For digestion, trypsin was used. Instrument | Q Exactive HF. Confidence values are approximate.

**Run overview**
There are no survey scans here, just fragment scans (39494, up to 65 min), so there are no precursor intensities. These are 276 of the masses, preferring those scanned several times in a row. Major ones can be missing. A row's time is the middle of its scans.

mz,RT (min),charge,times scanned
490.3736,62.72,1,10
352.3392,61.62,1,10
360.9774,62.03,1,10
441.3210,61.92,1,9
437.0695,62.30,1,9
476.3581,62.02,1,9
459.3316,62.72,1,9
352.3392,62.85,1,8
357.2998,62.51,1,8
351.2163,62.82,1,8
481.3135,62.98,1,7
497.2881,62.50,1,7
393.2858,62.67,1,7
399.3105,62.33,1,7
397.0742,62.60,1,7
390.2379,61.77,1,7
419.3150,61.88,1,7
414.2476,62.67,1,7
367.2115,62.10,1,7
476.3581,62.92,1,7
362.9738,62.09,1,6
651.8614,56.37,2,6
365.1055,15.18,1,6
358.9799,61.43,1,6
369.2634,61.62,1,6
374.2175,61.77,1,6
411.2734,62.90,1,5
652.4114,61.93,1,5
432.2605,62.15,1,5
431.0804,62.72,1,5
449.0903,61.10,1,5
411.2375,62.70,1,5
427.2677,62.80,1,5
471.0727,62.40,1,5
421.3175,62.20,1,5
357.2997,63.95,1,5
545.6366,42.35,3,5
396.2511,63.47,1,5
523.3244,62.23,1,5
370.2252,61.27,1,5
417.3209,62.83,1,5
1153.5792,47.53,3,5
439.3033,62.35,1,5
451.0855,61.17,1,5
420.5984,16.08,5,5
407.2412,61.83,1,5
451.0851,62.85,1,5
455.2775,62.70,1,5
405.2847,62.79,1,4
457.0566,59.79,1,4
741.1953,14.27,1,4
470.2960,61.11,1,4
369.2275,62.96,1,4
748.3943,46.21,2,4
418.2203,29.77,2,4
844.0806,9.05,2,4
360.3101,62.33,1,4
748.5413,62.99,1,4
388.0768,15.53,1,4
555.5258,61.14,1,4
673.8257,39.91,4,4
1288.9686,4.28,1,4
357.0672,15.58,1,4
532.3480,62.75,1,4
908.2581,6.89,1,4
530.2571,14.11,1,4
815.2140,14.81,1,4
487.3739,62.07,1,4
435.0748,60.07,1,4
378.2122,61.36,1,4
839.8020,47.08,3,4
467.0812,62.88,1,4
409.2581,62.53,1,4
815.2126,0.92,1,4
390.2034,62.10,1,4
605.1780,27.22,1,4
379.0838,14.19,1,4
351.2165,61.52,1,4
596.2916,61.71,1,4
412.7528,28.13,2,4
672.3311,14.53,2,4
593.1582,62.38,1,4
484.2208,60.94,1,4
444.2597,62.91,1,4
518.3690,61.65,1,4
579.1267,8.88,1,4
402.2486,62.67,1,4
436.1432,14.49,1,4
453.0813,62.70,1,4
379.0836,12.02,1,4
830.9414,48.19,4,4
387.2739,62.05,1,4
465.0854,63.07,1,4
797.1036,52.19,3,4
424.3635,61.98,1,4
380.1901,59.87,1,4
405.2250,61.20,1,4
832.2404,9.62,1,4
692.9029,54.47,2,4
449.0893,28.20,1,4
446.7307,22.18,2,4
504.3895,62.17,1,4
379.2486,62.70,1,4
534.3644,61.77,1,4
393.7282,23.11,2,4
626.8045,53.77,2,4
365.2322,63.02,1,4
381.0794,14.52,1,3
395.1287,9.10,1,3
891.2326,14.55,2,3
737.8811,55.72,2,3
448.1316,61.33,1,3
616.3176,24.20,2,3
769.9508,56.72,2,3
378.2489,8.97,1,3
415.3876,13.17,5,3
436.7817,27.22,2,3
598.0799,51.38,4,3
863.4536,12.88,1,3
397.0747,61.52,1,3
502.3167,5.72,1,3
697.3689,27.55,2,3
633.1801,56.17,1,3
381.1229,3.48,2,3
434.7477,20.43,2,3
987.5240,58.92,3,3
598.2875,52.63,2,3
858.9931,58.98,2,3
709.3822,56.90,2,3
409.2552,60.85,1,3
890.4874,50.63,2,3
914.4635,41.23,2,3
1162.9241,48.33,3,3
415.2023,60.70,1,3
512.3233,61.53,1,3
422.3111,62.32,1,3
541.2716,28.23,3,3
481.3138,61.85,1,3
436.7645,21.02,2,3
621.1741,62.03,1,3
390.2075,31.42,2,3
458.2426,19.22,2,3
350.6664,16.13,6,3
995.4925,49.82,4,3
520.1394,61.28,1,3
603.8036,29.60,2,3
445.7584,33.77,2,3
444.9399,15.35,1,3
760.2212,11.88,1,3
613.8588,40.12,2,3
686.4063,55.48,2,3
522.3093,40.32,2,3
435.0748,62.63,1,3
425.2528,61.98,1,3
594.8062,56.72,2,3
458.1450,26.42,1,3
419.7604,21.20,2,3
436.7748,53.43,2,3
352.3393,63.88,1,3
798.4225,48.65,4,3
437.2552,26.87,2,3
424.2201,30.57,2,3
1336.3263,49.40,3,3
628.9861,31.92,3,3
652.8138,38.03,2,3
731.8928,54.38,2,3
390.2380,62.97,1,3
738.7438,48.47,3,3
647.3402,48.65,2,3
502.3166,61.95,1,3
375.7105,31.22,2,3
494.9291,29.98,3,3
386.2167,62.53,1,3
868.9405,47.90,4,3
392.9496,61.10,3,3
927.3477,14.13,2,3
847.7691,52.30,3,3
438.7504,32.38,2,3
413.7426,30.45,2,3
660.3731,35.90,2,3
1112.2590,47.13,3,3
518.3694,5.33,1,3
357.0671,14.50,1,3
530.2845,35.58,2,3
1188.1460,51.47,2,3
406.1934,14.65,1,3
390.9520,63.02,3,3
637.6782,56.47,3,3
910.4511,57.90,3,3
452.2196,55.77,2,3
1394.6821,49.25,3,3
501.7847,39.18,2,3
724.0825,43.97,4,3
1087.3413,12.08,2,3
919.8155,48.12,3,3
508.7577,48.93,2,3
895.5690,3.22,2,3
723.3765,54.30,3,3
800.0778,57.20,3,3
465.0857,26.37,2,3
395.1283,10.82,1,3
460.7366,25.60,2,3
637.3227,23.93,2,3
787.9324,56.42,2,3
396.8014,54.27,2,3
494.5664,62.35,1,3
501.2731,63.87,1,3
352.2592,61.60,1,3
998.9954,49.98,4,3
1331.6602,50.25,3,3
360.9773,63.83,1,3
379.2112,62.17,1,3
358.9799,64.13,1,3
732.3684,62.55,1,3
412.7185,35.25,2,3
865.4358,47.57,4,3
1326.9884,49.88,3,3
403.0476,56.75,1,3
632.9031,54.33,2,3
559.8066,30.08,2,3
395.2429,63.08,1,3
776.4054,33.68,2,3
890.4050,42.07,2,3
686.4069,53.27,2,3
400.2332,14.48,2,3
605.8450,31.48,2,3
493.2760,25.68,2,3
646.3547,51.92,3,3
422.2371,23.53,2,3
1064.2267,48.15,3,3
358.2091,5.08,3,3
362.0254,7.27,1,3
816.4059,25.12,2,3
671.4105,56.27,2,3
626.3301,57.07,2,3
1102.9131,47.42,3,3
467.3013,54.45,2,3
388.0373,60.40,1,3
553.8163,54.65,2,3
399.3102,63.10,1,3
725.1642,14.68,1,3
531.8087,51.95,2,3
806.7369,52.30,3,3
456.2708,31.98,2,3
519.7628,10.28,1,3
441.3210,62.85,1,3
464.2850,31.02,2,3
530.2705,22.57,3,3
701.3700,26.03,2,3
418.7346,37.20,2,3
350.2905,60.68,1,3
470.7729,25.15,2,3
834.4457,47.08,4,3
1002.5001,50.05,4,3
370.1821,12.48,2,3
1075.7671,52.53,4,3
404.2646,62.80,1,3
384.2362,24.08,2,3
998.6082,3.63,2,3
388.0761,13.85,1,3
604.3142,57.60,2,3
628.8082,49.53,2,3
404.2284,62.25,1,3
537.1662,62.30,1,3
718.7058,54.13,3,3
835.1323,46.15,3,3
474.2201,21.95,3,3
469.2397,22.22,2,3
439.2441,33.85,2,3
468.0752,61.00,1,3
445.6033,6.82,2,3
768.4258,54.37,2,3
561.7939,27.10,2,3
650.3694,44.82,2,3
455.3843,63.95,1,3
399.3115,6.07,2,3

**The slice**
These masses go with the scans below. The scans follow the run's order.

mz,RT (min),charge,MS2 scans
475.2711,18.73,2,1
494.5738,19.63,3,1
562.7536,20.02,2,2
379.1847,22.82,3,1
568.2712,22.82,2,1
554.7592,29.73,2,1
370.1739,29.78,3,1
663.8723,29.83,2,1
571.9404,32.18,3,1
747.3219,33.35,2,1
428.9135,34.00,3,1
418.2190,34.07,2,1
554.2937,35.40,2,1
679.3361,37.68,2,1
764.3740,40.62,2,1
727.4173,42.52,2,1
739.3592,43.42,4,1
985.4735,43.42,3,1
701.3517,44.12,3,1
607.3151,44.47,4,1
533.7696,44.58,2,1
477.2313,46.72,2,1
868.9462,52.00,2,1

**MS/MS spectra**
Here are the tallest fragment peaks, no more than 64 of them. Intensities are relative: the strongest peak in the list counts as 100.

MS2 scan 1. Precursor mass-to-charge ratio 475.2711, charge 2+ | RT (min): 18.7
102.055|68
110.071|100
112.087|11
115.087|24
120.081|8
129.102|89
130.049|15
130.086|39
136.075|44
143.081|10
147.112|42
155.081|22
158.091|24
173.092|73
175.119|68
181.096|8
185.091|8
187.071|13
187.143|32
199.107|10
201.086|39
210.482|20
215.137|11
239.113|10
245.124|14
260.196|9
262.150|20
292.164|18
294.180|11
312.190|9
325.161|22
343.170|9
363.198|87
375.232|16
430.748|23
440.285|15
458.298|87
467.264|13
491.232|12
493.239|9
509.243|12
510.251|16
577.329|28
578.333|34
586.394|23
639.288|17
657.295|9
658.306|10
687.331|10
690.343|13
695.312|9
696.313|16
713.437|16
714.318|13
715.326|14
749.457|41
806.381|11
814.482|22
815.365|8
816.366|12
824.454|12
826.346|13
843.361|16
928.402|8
Possible peptides:
1. AEYKPTIK [very strong, 99%]
Interpreted peaks: 102.055 -> immonium E, 129.102 -> y1-H2O, 130.086 -> y1-NH3, 136.075 -> immonium Y, 147.112 -> y1, 173.092 -> a2, 201.086 -> b2, 260.196 -> y2, 294.180 -> internal PTI-H2O, 312.190 -> internal PTI, 375.232 -> y6^2+, 430.748 -> y7-H2O^2+, 440.285 -> y4-H2O, 458.298 -> y4, 586.394 -> y5, 690.343 -> b6, 749.457 -> y6

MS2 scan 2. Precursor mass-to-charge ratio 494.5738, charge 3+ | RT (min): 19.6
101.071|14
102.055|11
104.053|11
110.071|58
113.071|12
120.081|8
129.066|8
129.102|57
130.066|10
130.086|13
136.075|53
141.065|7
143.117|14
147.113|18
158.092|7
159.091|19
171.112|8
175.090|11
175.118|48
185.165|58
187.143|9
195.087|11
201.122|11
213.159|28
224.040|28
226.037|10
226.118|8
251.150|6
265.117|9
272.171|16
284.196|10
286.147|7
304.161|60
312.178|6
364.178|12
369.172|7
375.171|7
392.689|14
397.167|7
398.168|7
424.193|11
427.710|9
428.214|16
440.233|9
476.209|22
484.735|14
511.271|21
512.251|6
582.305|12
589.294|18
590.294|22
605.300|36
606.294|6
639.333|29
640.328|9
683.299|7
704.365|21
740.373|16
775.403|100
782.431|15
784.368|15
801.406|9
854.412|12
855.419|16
Possible peptides:
1. QGAANWNTGAAQHR [strong, 90%]
Interpreted peaks: 101.071 -> a1, 110.071 -> immonium H, 158.092 -> a2, 159.091 -> immonium W, 175.118 -> y1, 312.178 -> y2, 424.193 -> b5-H2O, 427.710 -> y8^2+, 440.233 -> y3, 511.271 -> y4, 512.251 -> y9-NH3^2+, 582.305 -> y5, 639.333 -> y6, 740.373 -> y7, 854.412 -> y8

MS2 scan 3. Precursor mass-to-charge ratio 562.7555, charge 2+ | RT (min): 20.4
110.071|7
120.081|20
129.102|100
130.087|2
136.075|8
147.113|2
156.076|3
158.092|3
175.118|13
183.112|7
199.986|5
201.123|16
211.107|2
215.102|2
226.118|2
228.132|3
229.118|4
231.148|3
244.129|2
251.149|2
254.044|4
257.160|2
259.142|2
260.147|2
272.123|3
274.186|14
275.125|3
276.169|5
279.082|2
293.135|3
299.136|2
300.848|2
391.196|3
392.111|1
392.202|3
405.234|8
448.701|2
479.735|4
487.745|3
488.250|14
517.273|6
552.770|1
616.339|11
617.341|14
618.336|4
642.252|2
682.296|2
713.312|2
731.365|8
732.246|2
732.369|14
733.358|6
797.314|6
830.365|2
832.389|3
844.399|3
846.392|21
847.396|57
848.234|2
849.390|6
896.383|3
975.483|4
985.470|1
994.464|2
Possible peptides:
1. EVVDEM(+15.99)LHH [strong, 90%]
Interpreted peaks: 110.071 -> immonium H, 156.076 -> y1, 201.123 -> a2, 211.107 -> b2-H2O, 229.118 -> b2, 275.125 -> y2-H2O, 293.135 -> y2, 448.701 -> y7^2+, 682.296 -> y5, 797.314 -> y6, 832.389 -> y7-CH4SO, 896.383 -> y7

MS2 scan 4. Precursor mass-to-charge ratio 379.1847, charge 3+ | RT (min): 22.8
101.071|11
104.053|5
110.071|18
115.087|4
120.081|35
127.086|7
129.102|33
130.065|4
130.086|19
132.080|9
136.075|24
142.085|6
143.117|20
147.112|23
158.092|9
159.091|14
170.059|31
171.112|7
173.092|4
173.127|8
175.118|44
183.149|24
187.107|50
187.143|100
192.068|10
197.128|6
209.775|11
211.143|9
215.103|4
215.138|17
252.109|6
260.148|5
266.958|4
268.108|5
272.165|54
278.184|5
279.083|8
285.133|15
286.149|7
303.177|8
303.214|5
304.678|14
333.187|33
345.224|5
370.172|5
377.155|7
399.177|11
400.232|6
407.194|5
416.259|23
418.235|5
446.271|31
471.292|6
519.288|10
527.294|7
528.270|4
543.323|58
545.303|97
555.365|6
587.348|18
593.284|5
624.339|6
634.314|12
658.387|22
Possible peptides:
1. WDSLDTDRK [strong, 90%]
Interpreted peaks: 129.102 -> y1-H2O, 130.086 -> y1-NH3, 147.112 -> y1, 159.091 -> immonium W, 260.148 -> y4^2+, 303.214 -> y2, 400.232 -> y3-H2O, 418.235 -> y3, 519.288 -> y4, 634.314 -> y5

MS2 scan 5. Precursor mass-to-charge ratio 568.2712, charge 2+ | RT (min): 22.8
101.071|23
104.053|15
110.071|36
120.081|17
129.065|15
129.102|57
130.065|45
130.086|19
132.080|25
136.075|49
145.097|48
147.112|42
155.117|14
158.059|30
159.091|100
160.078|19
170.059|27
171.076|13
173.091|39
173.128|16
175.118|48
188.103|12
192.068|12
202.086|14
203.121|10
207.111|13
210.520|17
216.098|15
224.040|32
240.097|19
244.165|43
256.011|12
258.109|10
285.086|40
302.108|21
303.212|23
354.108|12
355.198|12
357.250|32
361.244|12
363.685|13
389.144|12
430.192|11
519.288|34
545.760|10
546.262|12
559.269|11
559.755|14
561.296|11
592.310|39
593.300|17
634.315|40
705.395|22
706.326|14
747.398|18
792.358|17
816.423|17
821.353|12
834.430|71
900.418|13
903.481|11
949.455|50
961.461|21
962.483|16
The same neutral mass as scan 4, at another charge and at about the same time. Recurring here: scan 4's y1, y2, y4 and y5.
Possible peptides:
1. WDSLDTDRK [very strong, 99%]
Interpreted peaks: 129.102 -> y1-H2O, 130.086 -> y1-NH3, 147.112 -> y1, 159.091 -> immonium W, 302.108 -> b2, 303.212 -> y2, 389.144 -> b3, 519.288 -> y4, 559.269 -> parent-H2O^2+, 559.755 -> parent-NH3^2+, 634.315 -> y5, 747.398 -> y6, 816.423 -> y7-H2O, 834.430 -> y7, 949.455 -> y8

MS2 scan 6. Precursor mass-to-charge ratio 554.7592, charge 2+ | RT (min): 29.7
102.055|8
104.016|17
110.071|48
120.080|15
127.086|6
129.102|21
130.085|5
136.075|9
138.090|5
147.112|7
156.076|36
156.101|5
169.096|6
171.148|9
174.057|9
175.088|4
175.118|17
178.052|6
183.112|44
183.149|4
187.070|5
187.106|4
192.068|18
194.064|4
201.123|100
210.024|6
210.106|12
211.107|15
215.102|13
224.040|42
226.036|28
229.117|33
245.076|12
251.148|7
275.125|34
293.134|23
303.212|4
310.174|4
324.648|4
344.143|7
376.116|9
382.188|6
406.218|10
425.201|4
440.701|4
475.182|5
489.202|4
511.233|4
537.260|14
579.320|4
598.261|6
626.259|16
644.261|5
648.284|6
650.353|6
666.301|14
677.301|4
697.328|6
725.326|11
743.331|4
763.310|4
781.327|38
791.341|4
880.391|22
Compared with scan 3, this peptide measures about 15.99 Da lighter. The peaks in common include that scan's b2, y1 and y2. Moved by the same mass, divided by the ion's charge: that scan's y5 to 666.301, y6 to 781.327, y7 to 880.391, y7^2+ to 440.701.
Possible peptides:
1. EVVDEMLHH [very strong, 99%]
Interpreted peaks: 102.055 -> a1, 110.071 -> immonium H, 156.076 -> y1, 187.106 -> internal VD-CO, 201.123 -> a2, 211.107 -> b2-H2O, 215.102 -> internal VD, 229.117 -> b2, 245.076 -> internal DE, 251.148 -> internal LH, 275.125 -> y2-H2O, 293.134 -> y2, 310.174 -> b3-H2O, 324.648 -> y5-H2O^2+, 344.143 -> internal VDE, 376.116 -> internal DEM, 382.188 -> internal MLH, 406.218 -> y3, 425.201 -> b4-H2O, 440.701 -> y7^2+, 475.182 -> internal VDEM, 489.202 -> internal DEML, 511.233 -> internal EMLH, 537.260 -> y4, 648.284 -> y5-H2O, 666.301 -> y5, 763.310 -> y6-H2O, 781.327 -> y6, 880.391 -> y7

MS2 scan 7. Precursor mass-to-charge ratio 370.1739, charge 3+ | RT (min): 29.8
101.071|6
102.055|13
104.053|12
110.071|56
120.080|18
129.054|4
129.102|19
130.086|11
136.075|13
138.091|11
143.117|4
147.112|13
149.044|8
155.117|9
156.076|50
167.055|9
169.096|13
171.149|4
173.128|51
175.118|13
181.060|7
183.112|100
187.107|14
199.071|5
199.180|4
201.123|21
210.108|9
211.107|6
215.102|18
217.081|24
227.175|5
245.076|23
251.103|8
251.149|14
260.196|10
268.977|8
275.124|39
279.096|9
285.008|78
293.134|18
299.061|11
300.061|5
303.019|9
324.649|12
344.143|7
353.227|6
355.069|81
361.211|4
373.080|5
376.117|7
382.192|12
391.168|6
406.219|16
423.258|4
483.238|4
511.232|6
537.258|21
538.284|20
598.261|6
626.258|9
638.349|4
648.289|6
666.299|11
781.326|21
The same neutral mass as scan 6, at another charge and at about the same time. The peaks in common include that scan's y1, y2, y3, y4, y5 and y6.
Possible peptides:
1. EVVDEMLHH [very strong, 99%]
Interpreted peaks: 102.055 -> a1, 104.053 -> immonium M, 110.071 -> immonium H, 156.076 -> y1, 201.123 -> a2, 211.107 -> b2-H2O, 275.124 -> y2-H2O, 293.134 -> y2, 324.649 -> y5-H2O^2+, 344.143 -> internal VDE, 376.117 -> internal DEM, 382.192 -> internal MLH, 391.168 -> y6^2+, 406.219 -> y3, 511.232 -> internal EMLH, 537.258 -> y4, 648.289 -> y5-H2O, 666.299 -> y5, 781.326 -> y6

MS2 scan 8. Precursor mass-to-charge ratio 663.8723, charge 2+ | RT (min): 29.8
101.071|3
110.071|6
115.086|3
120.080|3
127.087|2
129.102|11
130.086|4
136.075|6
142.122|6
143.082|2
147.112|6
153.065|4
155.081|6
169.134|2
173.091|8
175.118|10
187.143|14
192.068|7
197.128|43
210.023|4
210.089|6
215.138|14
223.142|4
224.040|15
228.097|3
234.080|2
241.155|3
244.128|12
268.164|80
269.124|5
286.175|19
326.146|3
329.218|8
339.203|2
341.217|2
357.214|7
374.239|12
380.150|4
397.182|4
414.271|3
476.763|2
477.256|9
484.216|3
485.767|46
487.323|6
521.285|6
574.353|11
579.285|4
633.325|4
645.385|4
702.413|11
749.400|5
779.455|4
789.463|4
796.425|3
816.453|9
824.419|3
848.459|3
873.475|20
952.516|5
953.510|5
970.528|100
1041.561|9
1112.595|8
Possible peptides:
1. LTAAPGNGASIGGLK [very strong, 99%]
Interpreted peaks: 115.086 -> internal AA-CO, 127.087 -> internal PG-CO, 129.102 -> y1-H2O, 130.086 -> y1-NH3, 143.082 -> internal AA, 147.112 -> y1, 155.081 -> internal PG, 173.091 -> internal TA, 187.143 -> a2, 197.128 -> b2-H2O, 215.138 -> b2, 244.128 -> internal TAA, 268.164 -> b3-H2O, 269.124 -> internal PGN, 286.175 -> b3, 326.146 -> internal PGNG, 329.218 -> a4, 339.203 -> b4-H2O, 341.217 -> internal IGGL, 357.214 -> b4, 374.239 -> y4, 397.182 -> internal PGNGA, 476.763 -> y11-H2O^2+, 477.256 -> y11-NH3^2+, 484.216 -> internal PGNGAS, 485.767 -> y11^2+, 487.323 -> y5, 521.285 -> y12^2+, 574.353 -> y6, 645.385 -> y7, 702.413 -> y8, 816.453 -> y9, 873.475 -> y10, 952.516 -> y11-H2O, 953.510 -> b11, 970.528 -> y11, 1041.561 -> y12, 1112.595 -> y13

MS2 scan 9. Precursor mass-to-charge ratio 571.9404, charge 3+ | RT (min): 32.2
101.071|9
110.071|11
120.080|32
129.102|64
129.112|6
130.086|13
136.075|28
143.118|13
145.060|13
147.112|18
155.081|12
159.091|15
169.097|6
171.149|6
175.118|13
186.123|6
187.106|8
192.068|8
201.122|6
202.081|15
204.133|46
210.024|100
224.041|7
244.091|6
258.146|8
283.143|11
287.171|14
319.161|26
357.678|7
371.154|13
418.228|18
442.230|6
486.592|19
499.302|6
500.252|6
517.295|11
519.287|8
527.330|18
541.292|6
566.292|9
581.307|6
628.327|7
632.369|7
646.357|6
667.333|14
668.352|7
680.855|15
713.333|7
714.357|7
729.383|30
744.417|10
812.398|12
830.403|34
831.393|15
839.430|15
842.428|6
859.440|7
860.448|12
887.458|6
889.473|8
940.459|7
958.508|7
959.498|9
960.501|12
Possible peptides: unknown

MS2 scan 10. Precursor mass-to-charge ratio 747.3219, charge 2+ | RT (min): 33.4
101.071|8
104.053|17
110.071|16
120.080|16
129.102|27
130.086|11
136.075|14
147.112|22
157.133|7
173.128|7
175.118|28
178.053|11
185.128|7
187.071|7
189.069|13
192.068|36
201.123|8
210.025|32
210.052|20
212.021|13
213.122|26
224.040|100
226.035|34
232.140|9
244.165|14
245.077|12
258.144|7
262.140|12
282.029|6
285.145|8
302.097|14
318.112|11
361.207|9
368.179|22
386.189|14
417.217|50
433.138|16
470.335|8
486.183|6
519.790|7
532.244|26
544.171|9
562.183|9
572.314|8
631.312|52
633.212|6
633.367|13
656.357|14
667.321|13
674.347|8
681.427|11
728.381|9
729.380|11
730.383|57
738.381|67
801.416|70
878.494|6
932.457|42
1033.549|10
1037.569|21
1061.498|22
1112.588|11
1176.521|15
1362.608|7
Possible peptides:
1. MGEDEMAVVDGQGR [very strong, 99%]
Interpreted peaks: 101.071 -> immonium Q, 104.053 -> immonium M, 175.118 -> y1, 189.069 -> b2, 232.140 -> y2, 302.097 -> internal GED, 318.112 -> b3, 417.217 -> y4, 433.138 -> b4, 532.244 -> y5, 544.171 -> b5-H2O, 562.183 -> b5, 631.312 -> y6, 730.383 -> y7, 801.416 -> y8, 932.457 -> y9, 1061.498 -> y10, 1176.521 -> y11, 1362.608 -> y13

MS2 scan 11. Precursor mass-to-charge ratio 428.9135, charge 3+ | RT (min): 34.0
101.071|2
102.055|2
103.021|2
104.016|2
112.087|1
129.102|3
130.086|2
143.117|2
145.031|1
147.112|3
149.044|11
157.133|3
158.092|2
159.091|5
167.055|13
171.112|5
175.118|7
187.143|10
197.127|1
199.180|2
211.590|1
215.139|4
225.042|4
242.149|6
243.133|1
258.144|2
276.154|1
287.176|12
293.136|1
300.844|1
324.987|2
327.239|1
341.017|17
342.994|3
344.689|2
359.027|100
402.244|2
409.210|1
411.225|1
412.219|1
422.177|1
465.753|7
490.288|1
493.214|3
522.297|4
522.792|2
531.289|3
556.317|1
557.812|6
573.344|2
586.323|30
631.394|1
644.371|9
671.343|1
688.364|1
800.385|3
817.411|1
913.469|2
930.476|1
Possible peptides:
1. IGAIIEDIRER [very strong, 99%]
Interpreted peaks: 102.055 -> immonium E, 112.087 -> immonium R-NH3, 143.117 -> a2, 158.092 -> y1-NH3, 171.112 -> b2, 175.118 -> y1, 242.149 -> b3, 287.176 -> y4^2+, 344.689 -> y5^2+, 409.210 -> y6^2+, 465.753 -> y7^2+, 522.297 -> y8^2+, 556.317 -> y4-NH3, 557.812 -> y9^2+, 573.344 -> y4, 586.323 -> y10^2+, 671.343 -> y5-NH3, 688.364 -> y5, 800.385 -> y6-NH3, 817.411 -> y6, 913.469 -> y7-NH3

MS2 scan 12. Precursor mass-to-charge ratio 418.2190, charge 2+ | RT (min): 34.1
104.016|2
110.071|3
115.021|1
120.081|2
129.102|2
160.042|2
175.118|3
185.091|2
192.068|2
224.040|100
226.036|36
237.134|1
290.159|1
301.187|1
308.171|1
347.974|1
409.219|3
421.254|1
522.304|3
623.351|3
Possible peptides:
1. DPTLSFR [strong, 90%]
Interpreted peaks: 120.081 -> immonium F, 175.118 -> y1, 185.091 -> a2, 409.219 -> y3, 522.304 -> y4, 623.351 -> y5

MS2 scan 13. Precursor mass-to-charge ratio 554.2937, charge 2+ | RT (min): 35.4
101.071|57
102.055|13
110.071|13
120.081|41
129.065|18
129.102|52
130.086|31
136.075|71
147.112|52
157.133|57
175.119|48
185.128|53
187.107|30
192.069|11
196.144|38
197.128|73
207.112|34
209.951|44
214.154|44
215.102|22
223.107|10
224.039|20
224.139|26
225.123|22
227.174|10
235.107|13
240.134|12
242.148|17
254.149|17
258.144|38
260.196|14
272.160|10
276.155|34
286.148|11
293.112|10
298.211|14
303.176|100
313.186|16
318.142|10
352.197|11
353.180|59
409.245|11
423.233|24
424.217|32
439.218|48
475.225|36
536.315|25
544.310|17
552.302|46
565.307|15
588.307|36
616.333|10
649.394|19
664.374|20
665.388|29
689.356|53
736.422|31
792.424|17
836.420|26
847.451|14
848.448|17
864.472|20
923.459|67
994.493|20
Possible peptides:
1. LASFTLGDQR [very strong, 99%]
Interpreted peaks: 101.071 -> immonium Q, 120.081 -> immonium F, 157.133 -> a2, 175.119 -> y1, 185.128 -> b2, 254.149 -> b3-H2O, 272.160 -> b3, 286.148 -> y2-NH3, 303.176 -> y2, 475.225 -> y4, 588.307 -> y5, 689.356 -> y6, 836.420 -> y7, 923.459 -> y8, 994.493 -> y9

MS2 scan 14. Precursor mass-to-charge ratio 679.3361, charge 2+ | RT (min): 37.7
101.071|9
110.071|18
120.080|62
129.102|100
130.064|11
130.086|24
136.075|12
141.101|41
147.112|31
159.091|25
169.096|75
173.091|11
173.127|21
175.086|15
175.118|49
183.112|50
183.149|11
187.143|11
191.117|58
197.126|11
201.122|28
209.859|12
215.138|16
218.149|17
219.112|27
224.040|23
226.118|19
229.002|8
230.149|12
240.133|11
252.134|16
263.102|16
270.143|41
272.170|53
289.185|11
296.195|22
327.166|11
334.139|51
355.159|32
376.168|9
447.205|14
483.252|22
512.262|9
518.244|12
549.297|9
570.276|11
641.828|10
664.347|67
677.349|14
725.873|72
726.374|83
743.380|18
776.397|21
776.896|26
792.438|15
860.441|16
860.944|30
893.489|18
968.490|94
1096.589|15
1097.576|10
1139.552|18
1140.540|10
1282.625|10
Possible peptides:
1. AFDMTKPMFAAK [very strong, 99%]
Interpreted peaks: 120.080 -> immonium F, 129.102 -> y1-H2O, 130.086 -> y1-NH3, 147.112 -> y1, 191.117 -> a2, 201.122 -> y2-NH3, 218.149 -> y2, 219.112 -> b2, 289.185 -> y3, 334.139 -> b3, 376.168 -> internal PMF, 447.205 -> internal PMFA, 518.244 -> internal PMFAA, 570.276 -> y10^2+, 664.347 -> y6, 792.438 -> y7, 893.489 -> y8, 1139.552 -> y10

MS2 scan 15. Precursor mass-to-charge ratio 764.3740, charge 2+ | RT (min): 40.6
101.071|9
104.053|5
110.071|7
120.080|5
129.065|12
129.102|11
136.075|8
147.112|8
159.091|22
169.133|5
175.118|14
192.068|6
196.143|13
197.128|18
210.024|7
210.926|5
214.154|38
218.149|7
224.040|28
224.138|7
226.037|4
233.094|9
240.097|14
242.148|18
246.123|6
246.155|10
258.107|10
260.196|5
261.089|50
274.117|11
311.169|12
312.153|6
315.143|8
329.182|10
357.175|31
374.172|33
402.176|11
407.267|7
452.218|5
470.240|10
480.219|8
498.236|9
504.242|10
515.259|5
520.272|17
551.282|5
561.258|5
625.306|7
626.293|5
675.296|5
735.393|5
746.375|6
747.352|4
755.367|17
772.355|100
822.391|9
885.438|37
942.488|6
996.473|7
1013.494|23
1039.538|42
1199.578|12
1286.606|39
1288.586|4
Possible peptides:
1. QISWQLPNGEEAR [strong, 90%]
Interpreted peaks: 101.071 -> a1, 159.091 -> immonium W, 175.118 -> y1, 214.154 -> a2, 224.138 -> b2-H2O, 242.148 -> b2, 246.123 -> internal SW-CO, 246.155 -> y2, 274.117 -> internal SW, 311.169 -> b3-H2O, 312.153 -> b3-NH3, 315.143 -> internal WQ, 329.182 -> b3, 402.176 -> internal SWQ, 498.236 -> b4-NH3, 504.242 -> y4, 515.259 -> b4, 561.258 -> y5, 625.306 -> b5-H2O, 626.293 -> b5-NH3, 675.296 -> y6, 755.367 -> parent-H2O^2+, 772.355 -> y7, 885.438 -> y8, 996.473 -> y9-NH3, 1013.494 -> y9, 1199.578 -> y10, 1286.606 -> y11

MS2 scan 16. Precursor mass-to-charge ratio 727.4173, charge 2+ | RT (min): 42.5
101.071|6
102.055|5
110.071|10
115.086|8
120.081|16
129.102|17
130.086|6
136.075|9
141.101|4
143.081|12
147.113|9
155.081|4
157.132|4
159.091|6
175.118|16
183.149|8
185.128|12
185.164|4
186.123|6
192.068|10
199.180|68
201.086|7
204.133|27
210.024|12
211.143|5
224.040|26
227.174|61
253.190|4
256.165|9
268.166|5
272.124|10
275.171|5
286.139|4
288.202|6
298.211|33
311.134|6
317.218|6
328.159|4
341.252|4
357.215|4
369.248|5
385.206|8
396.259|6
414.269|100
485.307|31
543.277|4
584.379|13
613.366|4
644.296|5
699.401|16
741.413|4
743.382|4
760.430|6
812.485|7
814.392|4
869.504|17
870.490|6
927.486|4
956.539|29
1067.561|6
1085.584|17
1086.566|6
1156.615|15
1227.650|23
Possible peptides:
1. LLAAESGLDVAPLGK [very strong, 99%]
Interpreted peaks: 102.055 -> immonium E, 115.086 -> internal AA-CO, 129.102 -> y1-H2O, 130.086 -> y1-NH3, 143.081 -> internal AA, 147.113 -> y1, 157.132 -> internal LA-CO, 183.149 -> internal PL-CO, 185.128 -> internal LA, 186.123 -> y2-H2O, 199.180 -> a2, 201.086 -> internal AE, 204.133 -> y2, 211.143 -> internal PL, 227.174 -> b2, 256.165 -> internal LAA, 268.166 -> internal VAP, 272.124 -> internal AAE, 286.139 -> internal GLD, 298.211 -> b3, 317.218 -> y3, 341.252 -> a4, 369.248 -> b4, 385.206 -> internal LAAE, 396.259 -> y4-H2O, 414.269 -> y4, 485.307 -> y5, 584.379 -> y6, 699.401 -> y7, 812.485 -> y8, 869.504 -> y9, 956.539 -> y10, 1067.561 -> y11-H2O, 1085.584 -> y11, 1156.615 -> y12, 1227.650 -> y13

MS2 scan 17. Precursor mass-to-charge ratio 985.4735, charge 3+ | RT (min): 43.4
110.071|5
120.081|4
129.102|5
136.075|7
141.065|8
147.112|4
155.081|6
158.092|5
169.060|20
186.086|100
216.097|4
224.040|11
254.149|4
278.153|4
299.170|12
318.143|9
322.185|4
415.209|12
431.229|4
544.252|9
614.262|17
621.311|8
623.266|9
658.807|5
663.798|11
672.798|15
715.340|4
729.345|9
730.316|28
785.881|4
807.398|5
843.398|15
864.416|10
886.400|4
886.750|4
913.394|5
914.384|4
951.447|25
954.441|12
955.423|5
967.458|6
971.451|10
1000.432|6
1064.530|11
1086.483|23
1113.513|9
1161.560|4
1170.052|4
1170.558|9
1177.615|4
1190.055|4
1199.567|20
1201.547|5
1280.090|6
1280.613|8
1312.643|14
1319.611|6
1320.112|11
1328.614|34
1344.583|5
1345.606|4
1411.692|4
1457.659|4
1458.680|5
Possible peptides:
1. ANLPGYLGNC[+71.0371]HSSGTVILDQLGEEHMK [strong, 90%]
Interpreted peaks: 110.071 -> immonium H, 129.102 -> y1-H2O, 136.075 -> immonium Y, 147.112 -> y1, 155.081 -> internal PG, 158.092 -> a2, 169.060 -> b2-NH3, 186.086 -> b2, 278.153 -> y2, 299.170 -> b3, 318.143 -> internal PGY, 415.209 -> y3, 431.229 -> internal LPGY, 544.252 -> y4, 730.316 -> y6, 843.398 -> y7, 971.451 -> y8, 1086.483 -> y9, 1113.513 -> y20^2+, 1170.052 -> y21^2+, 1170.558 -> y21^2+ iso1, 1199.567 -> y10, 1280.090 -> y23^2+, 1312.643 -> y11, 1319.611 -> y24-H2O^2+, 1320.112 -> y24-NH3^2+, 1328.614 -> y24^2+

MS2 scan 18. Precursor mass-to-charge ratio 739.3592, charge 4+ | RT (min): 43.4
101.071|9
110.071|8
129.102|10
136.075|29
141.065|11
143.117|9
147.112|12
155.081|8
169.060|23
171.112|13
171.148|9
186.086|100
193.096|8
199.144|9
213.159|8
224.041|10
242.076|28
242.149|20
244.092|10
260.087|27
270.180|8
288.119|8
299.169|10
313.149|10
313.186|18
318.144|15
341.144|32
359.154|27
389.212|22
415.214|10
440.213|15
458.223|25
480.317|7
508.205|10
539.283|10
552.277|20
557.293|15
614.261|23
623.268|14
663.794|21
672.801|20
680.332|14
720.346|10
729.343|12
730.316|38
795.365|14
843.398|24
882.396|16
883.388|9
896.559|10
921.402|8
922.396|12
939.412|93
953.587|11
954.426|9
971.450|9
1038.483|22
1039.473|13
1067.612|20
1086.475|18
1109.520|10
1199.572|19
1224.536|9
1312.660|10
The same neutral mass as scan 17, in a different charge state and at about the same time. The peaks in common include scan 17's y1, y3, y6, y7, y8, y9, y10 and y11.
Possible peptides:
1. ANLPGYLGNC[+71.0371]HSSGTVILDQLGEEHMK [strong, 90%]
Interpreted peaks: 101.071 -> immonium Q, 110.071 -> immonium H, 129.102 -> y1-H2O, 136.075 -> immonium Y, 147.112 -> y1, 169.060 -> b2-NH3, 186.086 -> b2, 299.169 -> b3, 318.144 -> internal PGY, 415.214 -> y3, 730.316 -> y6, 843.398 -> y7, 954.426 -> y8-NH3, 971.450 -> y8, 1086.475 -> y9, 1199.572 -> y10, 1312.660 -> y11
Probably co-isolated: DGSVVVLGYTDAVGSDQYNQK, 3+, precursor 739.02. Ions: 260.087 -> b3, 359.154 -> b4, 389.212 -> y3, 458.223 -> b5, 552.277 -> y4, 557.293 -> b6, 680.332 -> y5, 882.396 -> y7, 939.412 -> y8, 1038.483 -> y9, 1109.520 -> y10, 1224.536 -> y11

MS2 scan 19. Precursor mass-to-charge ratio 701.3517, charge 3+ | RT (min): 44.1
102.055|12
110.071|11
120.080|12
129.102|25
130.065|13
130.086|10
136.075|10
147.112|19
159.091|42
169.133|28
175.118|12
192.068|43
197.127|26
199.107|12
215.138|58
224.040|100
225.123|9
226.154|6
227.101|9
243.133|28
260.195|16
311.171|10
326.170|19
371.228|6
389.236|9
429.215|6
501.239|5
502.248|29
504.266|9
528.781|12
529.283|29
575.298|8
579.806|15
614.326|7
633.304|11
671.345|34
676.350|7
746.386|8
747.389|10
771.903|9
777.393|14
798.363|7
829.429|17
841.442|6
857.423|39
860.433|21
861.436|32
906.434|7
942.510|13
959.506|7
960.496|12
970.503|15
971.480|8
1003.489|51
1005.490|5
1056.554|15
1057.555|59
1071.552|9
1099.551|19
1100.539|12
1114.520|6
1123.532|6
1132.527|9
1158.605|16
Possible peptides:
1. RTGGELGWLEPETTADELK [very strong, 99%]
Interpreted peaks: 102.055 -> immonium E, 129.102 -> y1-H2O, 130.086 -> y1-NH3, 147.112 -> y1, 159.091 -> immonium W, 260.195 -> y2, 371.228 -> y3-H2O, 389.236 -> y3, 429.215 -> b8^2+, 501.239 -> b5, 502.248 -> y9^2+, 504.266 -> y4, 575.298 -> y5, 614.326 -> b6, 671.345 -> b7, 676.350 -> y6, 777.393 -> y7, 829.429 -> a8, 857.423 -> b8, 906.434 -> y8, 942.510 -> a9, 970.503 -> b9, 1003.489 -> y9, 1071.552 -> a10, 1099.551 -> b10, 1114.520 -> y10-H2O, 1132.527 -> y10

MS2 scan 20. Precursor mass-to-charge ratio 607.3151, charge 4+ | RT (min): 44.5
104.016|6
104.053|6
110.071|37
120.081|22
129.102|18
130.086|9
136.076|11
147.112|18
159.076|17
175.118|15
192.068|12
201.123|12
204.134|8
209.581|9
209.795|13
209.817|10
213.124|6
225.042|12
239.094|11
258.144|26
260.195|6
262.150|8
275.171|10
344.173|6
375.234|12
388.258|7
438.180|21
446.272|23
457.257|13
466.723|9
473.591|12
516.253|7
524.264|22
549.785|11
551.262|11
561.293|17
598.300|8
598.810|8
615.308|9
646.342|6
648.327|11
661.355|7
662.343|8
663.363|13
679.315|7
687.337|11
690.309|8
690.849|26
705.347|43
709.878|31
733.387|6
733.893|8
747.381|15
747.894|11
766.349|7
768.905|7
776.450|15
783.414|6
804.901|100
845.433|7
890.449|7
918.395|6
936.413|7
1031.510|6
Possible peptides:
1. LLRDDRYDIYGLDIGSDAISR [very strong, 99%]
Interpreted peaks: 136.076 -> immonium Y, 175.118 -> y1, 258.144 -> internal IGS, 262.150 -> y2, 344.173 -> y7-H2O^2+, 375.234 -> y3, 446.272 -> y4, 524.264 -> b8^2+, 561.293 -> y5, 648.327 -> y6, 662.343 -> b10^2+, 687.337 -> y7-H2O, 690.849 -> b11^2+, 705.347 -> y7, 747.381 -> b12^2+, 804.901 -> b13^2+

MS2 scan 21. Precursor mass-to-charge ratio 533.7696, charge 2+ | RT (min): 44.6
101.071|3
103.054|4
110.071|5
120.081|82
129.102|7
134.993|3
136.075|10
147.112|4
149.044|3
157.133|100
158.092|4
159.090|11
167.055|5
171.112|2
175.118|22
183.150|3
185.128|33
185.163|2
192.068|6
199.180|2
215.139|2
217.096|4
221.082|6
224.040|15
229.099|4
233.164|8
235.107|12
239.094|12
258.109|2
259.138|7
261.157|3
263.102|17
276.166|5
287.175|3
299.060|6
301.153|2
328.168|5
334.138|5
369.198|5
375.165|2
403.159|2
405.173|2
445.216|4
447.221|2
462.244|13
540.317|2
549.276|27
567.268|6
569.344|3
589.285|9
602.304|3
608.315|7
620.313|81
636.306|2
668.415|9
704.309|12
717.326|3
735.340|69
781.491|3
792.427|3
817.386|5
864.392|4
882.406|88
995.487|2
Possible peptides:
1. ALFDASWTR [very strong, 99%]
Interpreted peaks: 120.081 -> immonium F, 157.133 -> a2, 158.092 -> y1-NH3, 159.090 -> immonium W, 175.118 -> y1, 185.128 -> b2, 233.164 -> internal LF-CO, 235.107 -> internal FD-CO, 259.138 -> y2-NH3, 261.157 -> internal LF, 263.102 -> internal FD, 276.166 -> y2, 334.138 -> internal FDA, 375.165 -> internal SWT, 445.216 -> y3-NH3, 447.221 -> b4, 462.244 -> y3, 549.276 -> y4, 602.304 -> y5-H2O, 620.313 -> y5, 717.326 -> y6-H2O, 735.340 -> y6, 864.392 -> y7-H2O, 882.406 -> y7, 995.487 -> y8

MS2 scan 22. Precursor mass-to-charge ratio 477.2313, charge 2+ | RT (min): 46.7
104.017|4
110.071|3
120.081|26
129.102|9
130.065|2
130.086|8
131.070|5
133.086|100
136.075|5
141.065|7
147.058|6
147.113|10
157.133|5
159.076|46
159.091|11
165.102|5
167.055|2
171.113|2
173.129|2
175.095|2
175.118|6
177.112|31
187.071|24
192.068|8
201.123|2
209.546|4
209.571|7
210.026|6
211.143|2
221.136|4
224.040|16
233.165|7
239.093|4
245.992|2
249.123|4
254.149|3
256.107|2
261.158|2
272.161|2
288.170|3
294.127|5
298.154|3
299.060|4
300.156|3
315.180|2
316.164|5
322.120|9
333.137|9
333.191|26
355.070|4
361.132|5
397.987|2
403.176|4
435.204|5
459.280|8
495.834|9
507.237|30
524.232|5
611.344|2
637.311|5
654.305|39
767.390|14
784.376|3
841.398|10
Possible peptides:
1. DALFC[+71.0371]WK [strong, 90%]
Interpreted peaks: 120.081 -> immonium F, 129.102 -> y1-H2O, 130.086 -> y1-NH3, 147.113 -> y1, 159.076 -> a2, 159.091 -> immonium W, 187.071 -> b2, 233.165 -> internal LF-CO, 261.158 -> internal LF, 272.161 -> a3, 294.127 -> internal FC[+71.0371]-CO, 300.156 -> b3, 315.180 -> y2-H2O, 316.164 -> y2-NH3, 322.120 -> internal FC[+71.0371], 333.137 -> internal C[+71.0371]W-CO, 333.191 -> y2, 361.132 -> internal C[+71.0371]W, 435.204 -> internal LFC[+71.0371], 507.237 -> y3, 654.305 -> y4, 767.390 -> y5

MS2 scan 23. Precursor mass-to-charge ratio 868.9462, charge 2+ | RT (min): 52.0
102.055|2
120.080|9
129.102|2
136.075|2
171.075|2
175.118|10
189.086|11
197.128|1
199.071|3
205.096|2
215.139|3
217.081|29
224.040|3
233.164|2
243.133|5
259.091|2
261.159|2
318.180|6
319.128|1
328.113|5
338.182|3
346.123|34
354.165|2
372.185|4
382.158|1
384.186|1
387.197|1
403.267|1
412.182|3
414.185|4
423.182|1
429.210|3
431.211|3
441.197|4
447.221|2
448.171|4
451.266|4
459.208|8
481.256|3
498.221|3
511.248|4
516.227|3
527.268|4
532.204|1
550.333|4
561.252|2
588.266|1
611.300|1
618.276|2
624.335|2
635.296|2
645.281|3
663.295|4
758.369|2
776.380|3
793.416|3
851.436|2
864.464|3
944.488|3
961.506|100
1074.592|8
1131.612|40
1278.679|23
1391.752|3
Possible peptides:
1. SEELFGLPANEVLYR [very strong, 99%]
Interpreted peaks: 102.055 -> immonium E, 120.080 -> immonium F, 136.075 -> immonium Y, 175.118 -> y1, 189.086 -> a2, 199.071 -> b2-H2O, 205.096 -> internal FG, 215.139 -> internal EL-CO, 217.081 -> b2, 233.164 -> internal LF-CO, 243.133 -> internal EL, 259.091 -> internal EE, 261.159 -> internal LF, 318.180 -> internal LFG, 328.113 -> b3-H2O, 338.182 -> y2, 346.123 -> b3, 412.182 -> internal PANE, 431.211 -> a4, 441.197 -> b4-H2O, 447.221 -> internal ELFG, 451.266 -> y3, 459.208 -> b4, 481.256 -> y8^2+, 511.248 -> internal PANEV, 550.333 -> y4, 588.266 -> b5-H2O, 624.335 -> internal PANEVL, 645.281 -> b6-H2O, 663.295 -> b6, 758.369 -> b7-H2O, 776.380 -> b7, 793.416 -> y6, 864.464 -> y7, 961.506 -> y8, 1074.592 -> y9, 1131.612 -> y10, 1278.679 -> y11, 1391.752 -> y12

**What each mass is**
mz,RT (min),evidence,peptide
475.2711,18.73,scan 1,AEYKPTIK
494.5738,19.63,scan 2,QGAANWNTGAAQHR
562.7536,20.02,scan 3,EVVDEM(+15.99)LHH
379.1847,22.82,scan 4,WDSLDTDRK
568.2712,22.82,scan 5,WDSLDTDRK
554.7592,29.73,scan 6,EVVDEMLHH
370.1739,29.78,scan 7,EVVDEMLHH
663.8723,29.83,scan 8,LTAAPGNGASIGGLK
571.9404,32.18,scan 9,unknown
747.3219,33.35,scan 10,MGEDEMAVVDGQGR
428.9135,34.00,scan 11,IGAIIEDIRER
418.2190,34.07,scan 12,DPTLSFR
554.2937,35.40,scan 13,LASFTLGDQR
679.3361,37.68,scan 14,AFDMTKPMFAAK
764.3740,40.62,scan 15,QISWQLPNGEEAR
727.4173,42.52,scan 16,LLAAESGLDVAPLGK
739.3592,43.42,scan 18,ANLPGYLGNC[+71.0371]HSSGTVILDQLGEEHMK
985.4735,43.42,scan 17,ANLPGYLGNC[+71.0371]HSSGTVILDQLGEEHMK
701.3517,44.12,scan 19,RTGGELGWLEPETTADELK
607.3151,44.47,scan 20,LLRDDRYDIYGLDIGSDAISR
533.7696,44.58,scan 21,ALFDASWTR
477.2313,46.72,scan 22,DALFC[+71.0371]WK
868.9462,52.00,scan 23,SEELFGLPANEVLYR